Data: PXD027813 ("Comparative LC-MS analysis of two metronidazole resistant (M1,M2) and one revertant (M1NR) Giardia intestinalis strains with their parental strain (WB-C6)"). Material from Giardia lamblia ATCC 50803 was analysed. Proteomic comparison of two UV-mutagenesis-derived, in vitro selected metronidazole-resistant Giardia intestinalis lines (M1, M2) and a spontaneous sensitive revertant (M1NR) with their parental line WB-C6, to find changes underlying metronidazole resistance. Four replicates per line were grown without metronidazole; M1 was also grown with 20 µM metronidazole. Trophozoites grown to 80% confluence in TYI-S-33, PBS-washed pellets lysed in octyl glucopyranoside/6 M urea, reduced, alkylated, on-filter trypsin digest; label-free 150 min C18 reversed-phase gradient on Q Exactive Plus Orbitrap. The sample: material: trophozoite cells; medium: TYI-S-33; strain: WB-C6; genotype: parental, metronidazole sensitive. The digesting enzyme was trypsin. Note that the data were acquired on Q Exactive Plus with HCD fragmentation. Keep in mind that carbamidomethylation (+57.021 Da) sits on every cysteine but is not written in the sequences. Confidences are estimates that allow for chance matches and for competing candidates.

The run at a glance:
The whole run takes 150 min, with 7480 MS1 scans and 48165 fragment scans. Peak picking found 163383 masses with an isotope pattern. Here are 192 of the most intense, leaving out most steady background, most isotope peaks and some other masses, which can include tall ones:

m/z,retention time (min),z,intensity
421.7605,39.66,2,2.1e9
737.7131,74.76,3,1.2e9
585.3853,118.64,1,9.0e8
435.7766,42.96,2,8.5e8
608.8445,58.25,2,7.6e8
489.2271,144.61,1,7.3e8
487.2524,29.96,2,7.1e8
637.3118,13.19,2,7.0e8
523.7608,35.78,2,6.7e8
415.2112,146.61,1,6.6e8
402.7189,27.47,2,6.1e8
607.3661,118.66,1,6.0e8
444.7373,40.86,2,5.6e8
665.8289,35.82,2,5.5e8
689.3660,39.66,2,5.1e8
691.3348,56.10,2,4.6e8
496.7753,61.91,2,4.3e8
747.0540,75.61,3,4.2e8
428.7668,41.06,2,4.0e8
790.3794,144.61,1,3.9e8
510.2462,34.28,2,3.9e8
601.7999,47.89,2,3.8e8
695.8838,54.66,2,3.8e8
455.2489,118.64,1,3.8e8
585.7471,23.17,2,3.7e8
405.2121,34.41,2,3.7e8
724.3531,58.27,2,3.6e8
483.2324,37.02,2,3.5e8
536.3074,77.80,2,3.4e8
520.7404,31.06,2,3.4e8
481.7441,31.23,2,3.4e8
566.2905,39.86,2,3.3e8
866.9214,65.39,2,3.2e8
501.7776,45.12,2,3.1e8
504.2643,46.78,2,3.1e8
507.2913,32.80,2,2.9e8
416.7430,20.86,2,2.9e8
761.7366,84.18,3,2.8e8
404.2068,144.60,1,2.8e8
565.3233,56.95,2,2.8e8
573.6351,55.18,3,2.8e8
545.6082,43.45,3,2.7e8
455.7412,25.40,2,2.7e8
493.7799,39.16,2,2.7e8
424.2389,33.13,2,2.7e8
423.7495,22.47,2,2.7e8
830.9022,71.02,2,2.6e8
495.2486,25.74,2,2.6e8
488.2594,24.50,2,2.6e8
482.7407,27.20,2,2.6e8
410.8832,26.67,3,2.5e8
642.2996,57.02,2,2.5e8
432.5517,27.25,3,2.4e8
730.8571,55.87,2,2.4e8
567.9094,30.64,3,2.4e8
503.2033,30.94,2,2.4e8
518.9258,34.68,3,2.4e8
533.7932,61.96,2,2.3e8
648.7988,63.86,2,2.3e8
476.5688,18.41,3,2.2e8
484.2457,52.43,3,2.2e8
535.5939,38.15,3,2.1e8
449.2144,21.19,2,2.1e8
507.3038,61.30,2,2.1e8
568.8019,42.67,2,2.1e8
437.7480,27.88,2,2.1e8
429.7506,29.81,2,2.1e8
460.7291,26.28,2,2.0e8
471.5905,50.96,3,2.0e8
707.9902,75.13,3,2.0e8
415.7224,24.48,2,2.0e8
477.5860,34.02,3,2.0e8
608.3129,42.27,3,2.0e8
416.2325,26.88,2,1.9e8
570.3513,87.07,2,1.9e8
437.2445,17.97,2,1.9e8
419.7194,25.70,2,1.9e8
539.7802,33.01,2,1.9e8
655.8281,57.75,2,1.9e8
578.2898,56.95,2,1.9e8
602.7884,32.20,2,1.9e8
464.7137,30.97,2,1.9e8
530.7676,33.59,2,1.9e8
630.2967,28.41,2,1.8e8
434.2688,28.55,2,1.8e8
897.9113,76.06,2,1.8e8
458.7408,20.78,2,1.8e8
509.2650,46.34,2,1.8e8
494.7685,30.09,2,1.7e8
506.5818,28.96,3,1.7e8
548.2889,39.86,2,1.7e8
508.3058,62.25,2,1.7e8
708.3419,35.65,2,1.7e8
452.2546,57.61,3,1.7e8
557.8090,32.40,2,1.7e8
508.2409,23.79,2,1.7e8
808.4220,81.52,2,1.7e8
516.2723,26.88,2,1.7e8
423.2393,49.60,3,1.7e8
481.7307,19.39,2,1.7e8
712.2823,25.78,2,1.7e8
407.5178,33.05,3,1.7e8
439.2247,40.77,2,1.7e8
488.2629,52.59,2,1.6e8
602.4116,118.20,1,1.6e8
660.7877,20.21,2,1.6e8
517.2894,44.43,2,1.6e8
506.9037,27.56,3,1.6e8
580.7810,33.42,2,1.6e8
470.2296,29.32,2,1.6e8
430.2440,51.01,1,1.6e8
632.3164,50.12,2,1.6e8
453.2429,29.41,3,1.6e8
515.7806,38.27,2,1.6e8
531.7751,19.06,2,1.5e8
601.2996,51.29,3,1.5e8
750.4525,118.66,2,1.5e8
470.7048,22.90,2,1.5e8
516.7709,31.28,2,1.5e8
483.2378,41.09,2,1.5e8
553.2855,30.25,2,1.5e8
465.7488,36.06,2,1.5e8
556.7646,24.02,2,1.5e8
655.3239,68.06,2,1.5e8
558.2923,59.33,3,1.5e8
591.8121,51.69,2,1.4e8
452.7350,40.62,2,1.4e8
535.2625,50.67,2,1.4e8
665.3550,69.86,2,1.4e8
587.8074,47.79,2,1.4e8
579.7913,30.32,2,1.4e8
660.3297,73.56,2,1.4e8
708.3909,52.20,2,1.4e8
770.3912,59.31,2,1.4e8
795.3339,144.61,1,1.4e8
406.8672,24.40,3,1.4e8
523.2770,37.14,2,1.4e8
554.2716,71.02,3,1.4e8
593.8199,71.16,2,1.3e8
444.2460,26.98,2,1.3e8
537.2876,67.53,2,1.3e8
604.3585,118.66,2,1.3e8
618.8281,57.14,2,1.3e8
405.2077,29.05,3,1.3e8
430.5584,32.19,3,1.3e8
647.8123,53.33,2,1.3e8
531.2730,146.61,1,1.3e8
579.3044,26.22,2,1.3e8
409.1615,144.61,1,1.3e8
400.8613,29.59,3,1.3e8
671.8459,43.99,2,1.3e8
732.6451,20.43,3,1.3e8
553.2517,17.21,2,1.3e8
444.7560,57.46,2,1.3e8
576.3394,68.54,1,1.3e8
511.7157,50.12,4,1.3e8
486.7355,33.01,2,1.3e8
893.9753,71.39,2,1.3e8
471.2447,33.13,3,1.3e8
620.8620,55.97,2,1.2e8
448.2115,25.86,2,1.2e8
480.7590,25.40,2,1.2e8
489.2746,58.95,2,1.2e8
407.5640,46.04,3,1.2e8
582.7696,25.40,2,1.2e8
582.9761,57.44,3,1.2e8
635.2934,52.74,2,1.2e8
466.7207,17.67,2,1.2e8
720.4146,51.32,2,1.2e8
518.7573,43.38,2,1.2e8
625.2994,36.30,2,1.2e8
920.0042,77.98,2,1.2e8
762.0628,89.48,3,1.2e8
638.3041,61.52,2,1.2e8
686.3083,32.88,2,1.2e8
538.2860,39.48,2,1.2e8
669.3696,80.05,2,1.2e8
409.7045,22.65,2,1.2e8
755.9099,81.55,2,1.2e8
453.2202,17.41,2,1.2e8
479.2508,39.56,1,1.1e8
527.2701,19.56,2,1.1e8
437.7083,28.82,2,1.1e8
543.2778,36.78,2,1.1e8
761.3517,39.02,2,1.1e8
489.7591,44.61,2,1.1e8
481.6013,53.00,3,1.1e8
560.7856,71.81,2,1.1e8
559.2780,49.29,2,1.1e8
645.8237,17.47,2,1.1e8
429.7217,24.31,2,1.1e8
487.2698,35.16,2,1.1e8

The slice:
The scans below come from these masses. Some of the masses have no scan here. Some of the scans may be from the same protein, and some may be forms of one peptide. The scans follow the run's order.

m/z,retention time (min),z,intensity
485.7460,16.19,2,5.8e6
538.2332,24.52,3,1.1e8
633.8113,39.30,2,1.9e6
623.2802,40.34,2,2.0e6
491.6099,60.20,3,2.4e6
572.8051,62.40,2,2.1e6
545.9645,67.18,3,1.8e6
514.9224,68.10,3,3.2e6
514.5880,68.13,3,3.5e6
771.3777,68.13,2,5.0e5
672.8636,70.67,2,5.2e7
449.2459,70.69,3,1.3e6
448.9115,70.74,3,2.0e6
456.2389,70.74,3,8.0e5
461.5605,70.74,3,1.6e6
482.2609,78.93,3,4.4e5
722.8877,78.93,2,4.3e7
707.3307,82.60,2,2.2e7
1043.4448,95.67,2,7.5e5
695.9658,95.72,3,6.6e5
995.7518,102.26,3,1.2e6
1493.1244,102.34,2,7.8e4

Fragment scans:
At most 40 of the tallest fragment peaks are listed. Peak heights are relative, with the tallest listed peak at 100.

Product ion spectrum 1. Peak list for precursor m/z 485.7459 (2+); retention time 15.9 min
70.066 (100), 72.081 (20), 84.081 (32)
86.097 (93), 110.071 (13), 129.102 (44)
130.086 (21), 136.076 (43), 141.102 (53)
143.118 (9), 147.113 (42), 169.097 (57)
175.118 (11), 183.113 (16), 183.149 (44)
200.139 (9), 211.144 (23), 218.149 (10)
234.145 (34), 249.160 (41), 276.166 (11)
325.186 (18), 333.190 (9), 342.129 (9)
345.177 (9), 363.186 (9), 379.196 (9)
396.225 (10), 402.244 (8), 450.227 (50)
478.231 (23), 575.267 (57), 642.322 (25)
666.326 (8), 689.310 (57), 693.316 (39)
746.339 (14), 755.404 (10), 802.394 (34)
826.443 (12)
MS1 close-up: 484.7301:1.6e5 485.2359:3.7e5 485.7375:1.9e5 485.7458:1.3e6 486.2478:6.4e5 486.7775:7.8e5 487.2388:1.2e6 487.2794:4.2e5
Proposed peptide: APINPDESK
Certainty: 99%
Next best: nothing close
Peak labels:
70.066	imm(P)
84.081	imm(K-NH3)
86.097	imm(L/I)
129.102	y1-H2O+
130.086	y1-NH3+
141.102	a2+
147.113	y1+
169.097	b2+
183.149	internal PI-CO
211.144	internal PI
234.145	y2+
325.186	internal PIN
342.129	internal PDE
345.177	y3-H2O+
363.186	y3+
379.196	b4-NH3+
396.225	b4+
450.227	y8++
575.267	y5+
689.310	y6+
802.394	y7+

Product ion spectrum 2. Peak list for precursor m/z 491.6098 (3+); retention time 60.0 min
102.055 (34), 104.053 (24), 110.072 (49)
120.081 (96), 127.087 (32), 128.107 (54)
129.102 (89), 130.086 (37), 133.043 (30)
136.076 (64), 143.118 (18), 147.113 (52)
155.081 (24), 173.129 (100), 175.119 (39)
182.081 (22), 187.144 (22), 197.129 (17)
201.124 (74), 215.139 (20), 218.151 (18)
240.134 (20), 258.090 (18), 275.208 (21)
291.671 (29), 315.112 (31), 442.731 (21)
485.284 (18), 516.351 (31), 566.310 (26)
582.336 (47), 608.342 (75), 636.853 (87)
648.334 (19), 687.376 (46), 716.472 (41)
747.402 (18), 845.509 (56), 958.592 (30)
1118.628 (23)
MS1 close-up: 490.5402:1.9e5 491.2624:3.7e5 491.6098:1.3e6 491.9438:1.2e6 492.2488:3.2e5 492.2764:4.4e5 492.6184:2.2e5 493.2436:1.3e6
Proposed peptide: VTGPCIESILQKK
Certainty: 99%
Next best: nothing close
Peak labels:
102.055	imm(E)
127.087	internal GP-CO
129.102	y1-H2O+
130.086	y1-NH3+
133.043	imm(C(cam))
147.113	y1+
155.081	internal GP
173.129	a2+
201.124	b2+
240.134	b3-H2O+
258.090	internal PC
275.208	y2+
315.112	internal GPC
516.351	y4+
608.342	y10++
636.853	y11++
687.376	y12++
716.472	y6+
845.509	y7+
958.592	y8+
1118.628	y9+

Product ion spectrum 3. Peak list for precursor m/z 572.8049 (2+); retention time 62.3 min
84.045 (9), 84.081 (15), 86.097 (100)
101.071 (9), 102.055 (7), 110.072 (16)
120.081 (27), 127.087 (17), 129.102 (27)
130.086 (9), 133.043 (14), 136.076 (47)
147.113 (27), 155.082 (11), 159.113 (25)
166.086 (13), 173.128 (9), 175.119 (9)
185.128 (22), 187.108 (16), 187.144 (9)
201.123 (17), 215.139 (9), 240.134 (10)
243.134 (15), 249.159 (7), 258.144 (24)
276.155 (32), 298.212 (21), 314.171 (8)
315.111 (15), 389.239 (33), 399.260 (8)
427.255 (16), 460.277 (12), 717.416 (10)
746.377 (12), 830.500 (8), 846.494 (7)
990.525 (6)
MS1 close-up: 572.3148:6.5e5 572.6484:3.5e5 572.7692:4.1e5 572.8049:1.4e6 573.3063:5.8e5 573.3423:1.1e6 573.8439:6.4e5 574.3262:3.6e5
Proposed peptide: GPCIESILQK
Certainty: 80%
Next best: nothing close
Peak labels:
84.045	imm(E-H2O)
84.081	imm(K-NH3)
86.097	imm(L/I)
101.071	imm(Q)
102.055	imm(E)
127.087	a2+
129.102	y1-H2O+
130.086	y1-NH3+
133.043	imm(C(cam))
147.113	y1+
155.082	b2+
258.144	y2-NH3+
315.111	b3+
717.416	y6+
830.500	y7+
990.525	y8+

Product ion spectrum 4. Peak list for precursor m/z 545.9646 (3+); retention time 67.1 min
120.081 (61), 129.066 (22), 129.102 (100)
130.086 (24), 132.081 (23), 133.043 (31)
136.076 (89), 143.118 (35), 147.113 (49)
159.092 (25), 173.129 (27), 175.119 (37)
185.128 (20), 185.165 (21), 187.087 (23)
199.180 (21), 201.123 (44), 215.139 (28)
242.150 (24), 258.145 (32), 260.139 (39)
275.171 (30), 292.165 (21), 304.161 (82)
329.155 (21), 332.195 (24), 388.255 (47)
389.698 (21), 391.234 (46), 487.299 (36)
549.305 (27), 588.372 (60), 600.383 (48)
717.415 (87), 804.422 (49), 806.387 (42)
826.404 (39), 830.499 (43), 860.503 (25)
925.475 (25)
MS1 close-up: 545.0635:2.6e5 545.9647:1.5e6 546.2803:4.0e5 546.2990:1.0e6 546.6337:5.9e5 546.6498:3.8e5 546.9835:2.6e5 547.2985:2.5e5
Proposed peptide: YKVTGPCIESILQK
Certainty: 99%
Next best: nothing close
Peak labels:
129.102	y1-H2O+
130.086	y1-NH3+
133.043	imm(C(cam))
136.076	imm(Y)
147.113	y1+
258.145	y2-NH3+
275.171	y2+
292.165	b2+
388.255	y3+
391.234	b3+
549.305	b5+
588.372	y5+
717.415	y6+
806.387	b7+
830.499	y7+

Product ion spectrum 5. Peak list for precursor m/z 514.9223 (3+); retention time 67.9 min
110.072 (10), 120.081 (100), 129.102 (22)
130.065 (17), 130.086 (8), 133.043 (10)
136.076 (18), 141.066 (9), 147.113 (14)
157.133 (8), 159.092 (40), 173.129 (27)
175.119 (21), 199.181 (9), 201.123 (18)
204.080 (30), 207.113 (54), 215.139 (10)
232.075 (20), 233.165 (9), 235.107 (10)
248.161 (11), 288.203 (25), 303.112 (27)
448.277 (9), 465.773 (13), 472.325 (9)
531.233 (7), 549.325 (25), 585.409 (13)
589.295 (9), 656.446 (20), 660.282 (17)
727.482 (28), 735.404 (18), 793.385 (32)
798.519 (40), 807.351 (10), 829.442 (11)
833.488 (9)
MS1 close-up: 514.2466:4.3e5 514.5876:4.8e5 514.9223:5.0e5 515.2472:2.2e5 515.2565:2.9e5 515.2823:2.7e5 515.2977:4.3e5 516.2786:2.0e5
Proposed peptide: KEASDEFWTSLTK picked at isotope +1
Certainty: 99%
Next best: nothing close
Peak labels:
120.081	imm(F)
129.102	y1-H2O+
130.086	y1-NH3+
147.113	y1+
159.092	imm(W)
248.161	y2+
448.277	y4+
549.325	y5+
660.282	b6+
735.404	y6+
807.351	b7+

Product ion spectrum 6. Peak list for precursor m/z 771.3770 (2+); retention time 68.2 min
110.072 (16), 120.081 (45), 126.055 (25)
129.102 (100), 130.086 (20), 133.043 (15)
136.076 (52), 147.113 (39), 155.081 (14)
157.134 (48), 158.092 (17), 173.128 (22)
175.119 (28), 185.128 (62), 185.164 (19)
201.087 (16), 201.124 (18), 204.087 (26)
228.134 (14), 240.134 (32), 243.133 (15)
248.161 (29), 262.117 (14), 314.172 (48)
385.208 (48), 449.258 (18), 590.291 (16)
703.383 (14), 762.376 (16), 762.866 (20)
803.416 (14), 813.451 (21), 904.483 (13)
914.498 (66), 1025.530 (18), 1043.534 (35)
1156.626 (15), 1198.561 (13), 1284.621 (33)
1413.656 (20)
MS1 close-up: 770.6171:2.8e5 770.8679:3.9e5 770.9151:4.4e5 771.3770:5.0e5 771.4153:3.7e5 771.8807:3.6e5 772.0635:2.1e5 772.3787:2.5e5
Proposed peptide: KEASDEFWTSLTK
Certainty: 90%
Next best: nothing close
Peak labels:
120.081	imm(F)
129.102	y1-H2O+
130.086	y1-NH3+
147.113	y1+
240.134	b2-H2O+
248.161	y2+
762.376	precursor-H2O++
762.866	precursor-NH3++
1284.621	y11+
1413.656	y12+

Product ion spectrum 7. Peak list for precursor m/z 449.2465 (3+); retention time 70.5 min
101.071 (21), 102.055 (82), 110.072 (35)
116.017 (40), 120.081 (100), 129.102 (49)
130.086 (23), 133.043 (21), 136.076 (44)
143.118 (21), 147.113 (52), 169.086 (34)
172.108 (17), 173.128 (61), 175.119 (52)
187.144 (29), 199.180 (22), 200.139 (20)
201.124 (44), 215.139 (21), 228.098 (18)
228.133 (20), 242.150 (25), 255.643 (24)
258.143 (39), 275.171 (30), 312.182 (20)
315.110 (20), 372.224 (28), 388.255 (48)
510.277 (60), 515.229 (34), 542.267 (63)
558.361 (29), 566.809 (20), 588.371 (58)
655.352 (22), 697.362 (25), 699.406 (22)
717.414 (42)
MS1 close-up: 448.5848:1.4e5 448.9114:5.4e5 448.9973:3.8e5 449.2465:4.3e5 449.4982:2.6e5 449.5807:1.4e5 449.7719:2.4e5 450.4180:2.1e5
Proposed peptide: VTGPCIESILQK picked at isotope +1
Certainty: 99%
Next best: nothing close
Peak labels:
101.071	imm(Q)
102.055	imm(E)
129.102	y1-H2O+
130.086	y1-NH3+
133.043	imm(C(cam))
147.113	y1+
173.128	a2+
201.124	b2+
258.143	b3+
275.171	y2+
315.110	internal GPC
388.255	y3+
515.229	b5+
588.371	y5+
699.406	y6-H2O+
717.414	y6+

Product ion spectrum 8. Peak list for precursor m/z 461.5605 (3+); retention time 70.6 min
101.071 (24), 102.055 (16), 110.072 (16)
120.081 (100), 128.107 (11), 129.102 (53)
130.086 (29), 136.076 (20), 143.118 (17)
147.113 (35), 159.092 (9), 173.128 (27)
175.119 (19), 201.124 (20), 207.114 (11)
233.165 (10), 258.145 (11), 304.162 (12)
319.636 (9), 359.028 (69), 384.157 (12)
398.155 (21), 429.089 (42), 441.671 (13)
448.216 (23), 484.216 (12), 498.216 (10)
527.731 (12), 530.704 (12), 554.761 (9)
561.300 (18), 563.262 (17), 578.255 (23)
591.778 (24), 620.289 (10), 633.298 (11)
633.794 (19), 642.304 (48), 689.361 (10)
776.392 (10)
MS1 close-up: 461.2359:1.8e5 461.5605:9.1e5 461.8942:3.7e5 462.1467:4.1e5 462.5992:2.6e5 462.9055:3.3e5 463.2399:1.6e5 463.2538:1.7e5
Proposed peptide: VTGPCIESILQK with a calcium ion in place of two protons (+37.947 Da) (unlocalised)
Certainty: 40%
Next best: nothing close
Peak labels:
101.071	imm(Q)
129.102	y1-H2O+
130.086	y1-NH3+
147.113	y1+
173.128	a2+
201.124	b2+
258.145	b3+
554.761	y9-NH3++
591.778	y10++
633.298	y11-H2O++
633.794	y11-NH3++
642.304	y11++

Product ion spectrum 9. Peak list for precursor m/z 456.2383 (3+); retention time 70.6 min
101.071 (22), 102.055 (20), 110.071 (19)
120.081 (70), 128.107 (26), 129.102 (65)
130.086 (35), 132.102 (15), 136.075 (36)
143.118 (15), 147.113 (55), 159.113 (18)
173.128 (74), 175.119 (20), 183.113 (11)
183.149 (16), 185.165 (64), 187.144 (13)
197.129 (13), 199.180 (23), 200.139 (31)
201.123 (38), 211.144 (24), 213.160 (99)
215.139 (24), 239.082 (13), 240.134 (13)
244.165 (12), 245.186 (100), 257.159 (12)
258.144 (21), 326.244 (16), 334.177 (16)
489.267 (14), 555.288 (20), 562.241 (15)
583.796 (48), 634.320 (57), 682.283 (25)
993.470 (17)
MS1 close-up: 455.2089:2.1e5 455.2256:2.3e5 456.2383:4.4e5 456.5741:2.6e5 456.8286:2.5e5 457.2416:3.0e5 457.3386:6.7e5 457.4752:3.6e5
Proposed peptide: VTGPCIESILQK with a sodium ion in place of a proton (+21.982 Da); the site is not settled
Certainty: 40%
Next best: nothing close
Peak labels:
101.071	imm(Q)
129.102	y1-H2O+
130.086	y1-NH3+
147.113	y1+
173.128	a2+
183.113	b2-H2O+
201.123	b2+
240.134	b3-H2O+
257.159	y2-H2O+
258.144	b3+
555.288	y9++
583.796	y10++
634.320	y11++

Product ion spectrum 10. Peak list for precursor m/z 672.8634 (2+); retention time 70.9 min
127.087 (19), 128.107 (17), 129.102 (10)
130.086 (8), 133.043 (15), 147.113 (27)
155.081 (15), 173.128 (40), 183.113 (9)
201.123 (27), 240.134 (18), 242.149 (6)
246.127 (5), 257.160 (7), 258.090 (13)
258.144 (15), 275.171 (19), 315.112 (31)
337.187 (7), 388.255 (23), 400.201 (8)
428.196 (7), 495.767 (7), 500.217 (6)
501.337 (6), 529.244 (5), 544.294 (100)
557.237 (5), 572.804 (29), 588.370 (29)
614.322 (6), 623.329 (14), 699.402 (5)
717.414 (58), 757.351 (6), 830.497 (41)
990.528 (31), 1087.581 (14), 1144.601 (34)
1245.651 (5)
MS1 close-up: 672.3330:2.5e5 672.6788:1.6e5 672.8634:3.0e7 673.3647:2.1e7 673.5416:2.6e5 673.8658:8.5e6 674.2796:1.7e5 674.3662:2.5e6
Against scan 2, the neutral mass is about 128.10 Da lighter. The peaks in common include scan 2's b2+ and y1+. Shifted by that mass: that scan's y4+ to 388.255 (y3+ here), y6+ to 588.370 (y5+ here), y7+ to 717.414 (y6+ here), y8+ to 830.497 (y7+ here), y9+ to 990.528 (y8+ here).
Proposed peptide: VTGPCIESILQK
Certainty: 99%
Next best: nothing close
Peak labels:
127.087	internal GP-CO
129.102	y1-H2O+
130.086	y1-NH3+
133.043	imm(C(cam))
147.113	y1+
155.081	internal GP
173.128	a2+
183.113	b2-H2O+
201.123	b2+
240.134	b3-H2O+
242.149	internal LQ
257.160	y2-H2O+
258.090	internal PC
258.144	b3+
275.171	y2+
315.112	internal GPC
337.187	b4-H2O+
388.255	y3+
428.196	internal GPCI
495.767	y8++
500.217	internal PCIE
501.337	y4+
544.294	y9++
572.804	y10++
588.370	y5+
614.322	y11-H2O++
623.329	y11++
699.402	y6-H2O+
717.414	y6+
757.351	b7+
830.497	y7+
990.528	y8+
1087.581	y9+
1144.601	y10+
1245.651	y11+

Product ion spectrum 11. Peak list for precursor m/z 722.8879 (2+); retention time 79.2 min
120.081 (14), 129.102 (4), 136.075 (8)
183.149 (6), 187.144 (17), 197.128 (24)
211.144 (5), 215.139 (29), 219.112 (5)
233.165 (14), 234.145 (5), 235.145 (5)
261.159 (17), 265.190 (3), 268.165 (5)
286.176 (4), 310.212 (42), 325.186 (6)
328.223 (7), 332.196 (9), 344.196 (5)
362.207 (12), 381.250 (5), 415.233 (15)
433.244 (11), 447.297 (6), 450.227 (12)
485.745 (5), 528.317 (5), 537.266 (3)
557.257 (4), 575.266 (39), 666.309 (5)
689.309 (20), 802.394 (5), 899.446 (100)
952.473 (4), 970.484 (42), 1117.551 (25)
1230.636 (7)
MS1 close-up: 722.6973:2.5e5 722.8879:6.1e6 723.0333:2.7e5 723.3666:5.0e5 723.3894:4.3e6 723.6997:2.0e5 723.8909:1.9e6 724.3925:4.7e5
Compared with scan 1, this peptide measures about 474.28 Da heavier. The peaks in common include that scan's y2+, y5+, y6+, y7+ and y8++.
Proposed peptide: LTLFAPINPDESK
Certainty: 99%
Next best: nothing close
Peak labels:
120.081	imm(F)
129.102	y1-H2O+
183.149	internal PI-CO
187.144	a2+
197.128	b2-H2O+
211.144	internal PI
215.139	b2+
219.112	internal FA
233.165	internal LF-CO
234.145	y2+
261.159	internal LF
310.212	b3-H2O+
325.186	internal PIN
328.223	b3+
332.196	internal LFA
344.196	internal TLF-H2O
362.207	internal TLF
433.244	internal TLFA
450.227	y8++
485.745	y9++
528.317	b5-H2O+
537.266	internal PINPD
557.257	y5-H2O+
575.266	y5+
666.309	internal PINPDE
689.309	y6+
802.394	y7+
899.446	y8+
952.473	y9-H2O+
970.484	y9+
1117.551	y10+
1230.636	y11+

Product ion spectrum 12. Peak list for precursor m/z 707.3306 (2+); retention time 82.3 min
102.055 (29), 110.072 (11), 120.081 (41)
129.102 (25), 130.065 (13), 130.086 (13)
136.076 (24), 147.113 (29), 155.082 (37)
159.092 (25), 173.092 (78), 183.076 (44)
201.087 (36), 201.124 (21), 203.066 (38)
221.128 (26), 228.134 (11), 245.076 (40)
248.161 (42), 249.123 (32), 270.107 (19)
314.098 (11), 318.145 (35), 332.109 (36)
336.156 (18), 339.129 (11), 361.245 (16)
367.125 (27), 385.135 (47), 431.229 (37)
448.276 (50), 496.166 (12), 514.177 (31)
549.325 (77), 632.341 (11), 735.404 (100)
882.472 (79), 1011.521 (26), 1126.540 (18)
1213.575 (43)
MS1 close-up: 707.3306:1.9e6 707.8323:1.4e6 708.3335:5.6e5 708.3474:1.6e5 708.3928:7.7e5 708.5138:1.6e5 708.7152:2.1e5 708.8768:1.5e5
Proposed peptide: EASDEFWTSLTK
Certainty: 99%
Next best: nothing close
Peak labels:
102.055	a1+
120.081	imm(F)
129.102	y1-H2O+
130.086	y1-NH3+
147.113	y1+
159.092	imm(W)
173.092	a2+
183.076	b2-H2O+
201.087	b2+
201.124	internal SL
203.066	internal SD
245.076	internal DE
248.161	y2+
270.107	b3-H2O+
314.098	internal SDE-H2O
332.109	internal SDE
361.245	y3+
385.135	b4-H2O+
448.276	y4+
514.177	b5-H2O+
549.325	y5+
735.404	y6+
882.472	y7+
1011.521	y8+
1126.540	y9+
1213.575	y10+

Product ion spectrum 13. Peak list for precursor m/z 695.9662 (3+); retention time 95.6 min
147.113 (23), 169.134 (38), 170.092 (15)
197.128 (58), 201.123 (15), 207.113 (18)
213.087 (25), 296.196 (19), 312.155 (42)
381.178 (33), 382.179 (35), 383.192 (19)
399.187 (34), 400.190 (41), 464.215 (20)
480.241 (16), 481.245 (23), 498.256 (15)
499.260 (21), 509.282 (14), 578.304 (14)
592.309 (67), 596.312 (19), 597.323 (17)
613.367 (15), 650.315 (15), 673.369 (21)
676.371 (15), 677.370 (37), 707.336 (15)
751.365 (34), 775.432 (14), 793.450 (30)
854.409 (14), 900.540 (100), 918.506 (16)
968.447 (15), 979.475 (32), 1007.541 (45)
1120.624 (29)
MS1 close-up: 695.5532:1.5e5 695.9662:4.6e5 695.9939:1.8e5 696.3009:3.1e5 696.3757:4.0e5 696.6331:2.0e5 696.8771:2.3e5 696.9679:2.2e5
Proposed peptide: NMGGGMPGLDGMNFDPSNFK
Certainty: 90%
Next best: nothing close
Peak labels:
147.113	y1+
592.309	y5+
707.336	y6+
854.409	y7+
968.447	y8+

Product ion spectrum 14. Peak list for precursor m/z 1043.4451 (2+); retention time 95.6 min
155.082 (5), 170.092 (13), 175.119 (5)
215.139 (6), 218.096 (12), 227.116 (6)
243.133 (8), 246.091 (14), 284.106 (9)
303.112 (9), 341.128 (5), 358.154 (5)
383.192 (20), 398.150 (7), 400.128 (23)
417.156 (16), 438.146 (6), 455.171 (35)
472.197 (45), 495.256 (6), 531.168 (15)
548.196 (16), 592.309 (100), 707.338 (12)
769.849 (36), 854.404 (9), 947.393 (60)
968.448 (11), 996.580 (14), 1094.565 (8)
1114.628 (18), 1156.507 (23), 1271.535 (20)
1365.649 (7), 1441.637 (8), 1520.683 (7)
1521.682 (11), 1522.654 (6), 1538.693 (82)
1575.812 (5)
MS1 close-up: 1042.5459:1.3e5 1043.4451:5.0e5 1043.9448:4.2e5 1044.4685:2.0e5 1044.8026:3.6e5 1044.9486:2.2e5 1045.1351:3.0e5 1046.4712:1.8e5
The same neutral mass as scan 13, at another charge and at about the same time. Recurring here: scan 13's y5+, y6+, y7+ and y8+.
Proposed peptide: NMGGGMPGLDGMNFDPSNFK
Certainty: 99%
Next best: nothing close
Peak labels:
155.082	internal PG
218.096	a2+
246.091	b2+
303.112	b3+
383.192	internal PGLD
400.128	b5-NH3+
417.156	b5+
495.256	y4+
531.168	b6-NH3+
548.196	b6+
592.309	y5+
707.338	y6+
769.849	y14++
854.404	y7+
968.448	y8+
1156.507	y10+
1271.535	y11+
1441.637	y13+
1520.683	y14-H2O+
1521.682	y14-H2O+ isotope
1538.693	y14+

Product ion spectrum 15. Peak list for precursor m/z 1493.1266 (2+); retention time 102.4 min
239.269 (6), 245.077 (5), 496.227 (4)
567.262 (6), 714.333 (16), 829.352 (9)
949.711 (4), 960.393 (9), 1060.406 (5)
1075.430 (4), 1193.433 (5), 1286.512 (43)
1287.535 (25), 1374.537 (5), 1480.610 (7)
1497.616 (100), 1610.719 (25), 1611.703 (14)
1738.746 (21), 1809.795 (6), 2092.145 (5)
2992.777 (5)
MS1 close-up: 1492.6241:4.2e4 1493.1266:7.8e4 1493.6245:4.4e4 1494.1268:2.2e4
Proposed peptide: WVDEGEDENTAGALPNPNDMDFASMMK picked at isotope +1
Certainty: 90%
Next best: nothing close
Peak labels:
245.077	internal DE
496.227	y4+
567.262	y5+
714.333	y6+
829.352	y7+
960.393	y8+
1075.430	y9+
1286.512	y11+
1374.537	b13+
1480.610	y13-NH3+
1497.616	y13+
1610.719	y14+
1738.746	y16+
1809.795	y17+

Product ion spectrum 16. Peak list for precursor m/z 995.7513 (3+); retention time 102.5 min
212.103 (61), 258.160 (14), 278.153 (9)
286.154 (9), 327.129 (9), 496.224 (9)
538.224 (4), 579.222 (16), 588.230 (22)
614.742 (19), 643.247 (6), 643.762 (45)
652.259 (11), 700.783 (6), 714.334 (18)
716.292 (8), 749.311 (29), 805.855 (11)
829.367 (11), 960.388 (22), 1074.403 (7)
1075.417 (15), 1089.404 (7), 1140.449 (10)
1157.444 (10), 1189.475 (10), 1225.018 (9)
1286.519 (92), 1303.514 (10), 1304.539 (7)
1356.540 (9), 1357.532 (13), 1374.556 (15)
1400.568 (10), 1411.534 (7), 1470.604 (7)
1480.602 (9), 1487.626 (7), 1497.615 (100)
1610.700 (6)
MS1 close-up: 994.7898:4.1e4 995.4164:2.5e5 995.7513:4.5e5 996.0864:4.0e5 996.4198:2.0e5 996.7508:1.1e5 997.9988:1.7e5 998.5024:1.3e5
Proposed peptide: WVDEGEDENTAGALPNPNDMDFASMMK picked at isotope +1
Certainty: 99%
Next best: nothing close
Peak labels:
212.103	internal PN
258.160	a2+
278.153	y2+
286.154	b2+
327.129	internal PND
496.224	y4+
538.224	y9++
643.762	y11++
700.783	y12++
714.334	y6+
716.292	b6+
749.311	y13++
805.855	y14++
829.367	y7+
960.388	y8+
1074.403	b9+
1075.417	y9+
1157.444	b10-H2O+
1189.475	y10+
1286.519	y11+
1303.514	b12+
1356.540	b13-H2O+
1357.532	b13-NH3+
1374.556	b13+
1400.568	y12+
1470.604	b14-NH3+
1480.602	y13-NH3+
1487.626	b14+
1497.615	y13+
1610.700	y14+

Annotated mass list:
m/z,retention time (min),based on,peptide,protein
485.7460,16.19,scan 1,APINPDESK,Wos2 protein (A8BM82)
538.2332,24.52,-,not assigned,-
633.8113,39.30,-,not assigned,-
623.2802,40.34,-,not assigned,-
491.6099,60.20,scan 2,VTGPCIESILQKK,Wos2 protein (A8BM82)
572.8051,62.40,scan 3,GPCIESILQK (uncertain),"Wos2 protein (A8BM82), if the peptide is right"
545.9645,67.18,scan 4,YKVTGPCIESILQK,Wos2 protein (A8BM82)
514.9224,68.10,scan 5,KEASDEFWTSLTK picked at isotope +1,Wos2 protein (A8BM82)
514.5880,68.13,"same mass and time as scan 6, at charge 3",KEASDEFWTSLTK,Wos2 protein (A8BM82)
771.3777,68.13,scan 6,KEASDEFWTSLTK,Wos2 protein (A8BM82)
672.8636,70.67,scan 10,VTGPCIESILQK,Wos2 protein (A8BM82)
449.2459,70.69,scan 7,VTGPCIESILQK picked at isotope +1,Wos2 protein (A8BM82)
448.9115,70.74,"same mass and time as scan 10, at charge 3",VTGPCIESILQK,Wos2 protein (A8BM82)
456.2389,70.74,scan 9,"VTGPCIESILQK plus a sodium ion in place of a proton (+21.982 Da), site not determined (only a guess)","Wos2 protein (A8BM82), if the peptide is right"
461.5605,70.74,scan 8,"VTGPCIESILQK plus a calcium ion in place of two protons (+37.947 Da), site not determined (only a guess)","Wos2 protein (A8BM82), if the peptide is right"
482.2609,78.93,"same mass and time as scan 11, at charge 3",LTLFAPINPDESK,Wos2 protein (A8BM82)
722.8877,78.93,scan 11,LTLFAPINPDESK,Wos2 protein (A8BM82)
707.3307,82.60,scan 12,EASDEFWTSLTK,Wos2 protein (A8BM82)
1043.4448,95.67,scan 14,NMGGGMPGLDGMNFDPSNFK,Wos2 protein (A8BM82)
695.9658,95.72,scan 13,NMGGGMPGLDGMNFDPSNFK,Wos2 protein (A8BM82)
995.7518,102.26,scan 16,WVDEGEDENTAGALPNPNDMDFASMMK picked at isotope +1,Wos2 protein (A8BM82)
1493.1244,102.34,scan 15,WVDEGEDENTAGALPNPNDMDFASMMK picked at isotope +1,Wos2 protein (A8BM82)

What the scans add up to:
- Scans 1, 2, 4, 5, 6, 7, 10, 11, 12, 13, 14, 15 and 16: 9 peptides of Wos2 protein (GL50803_0010429, A8BM82). These scans cover residues 51-90 and 103-149 of its 185 residues. Scans 3, 8 and 9 may belong here too.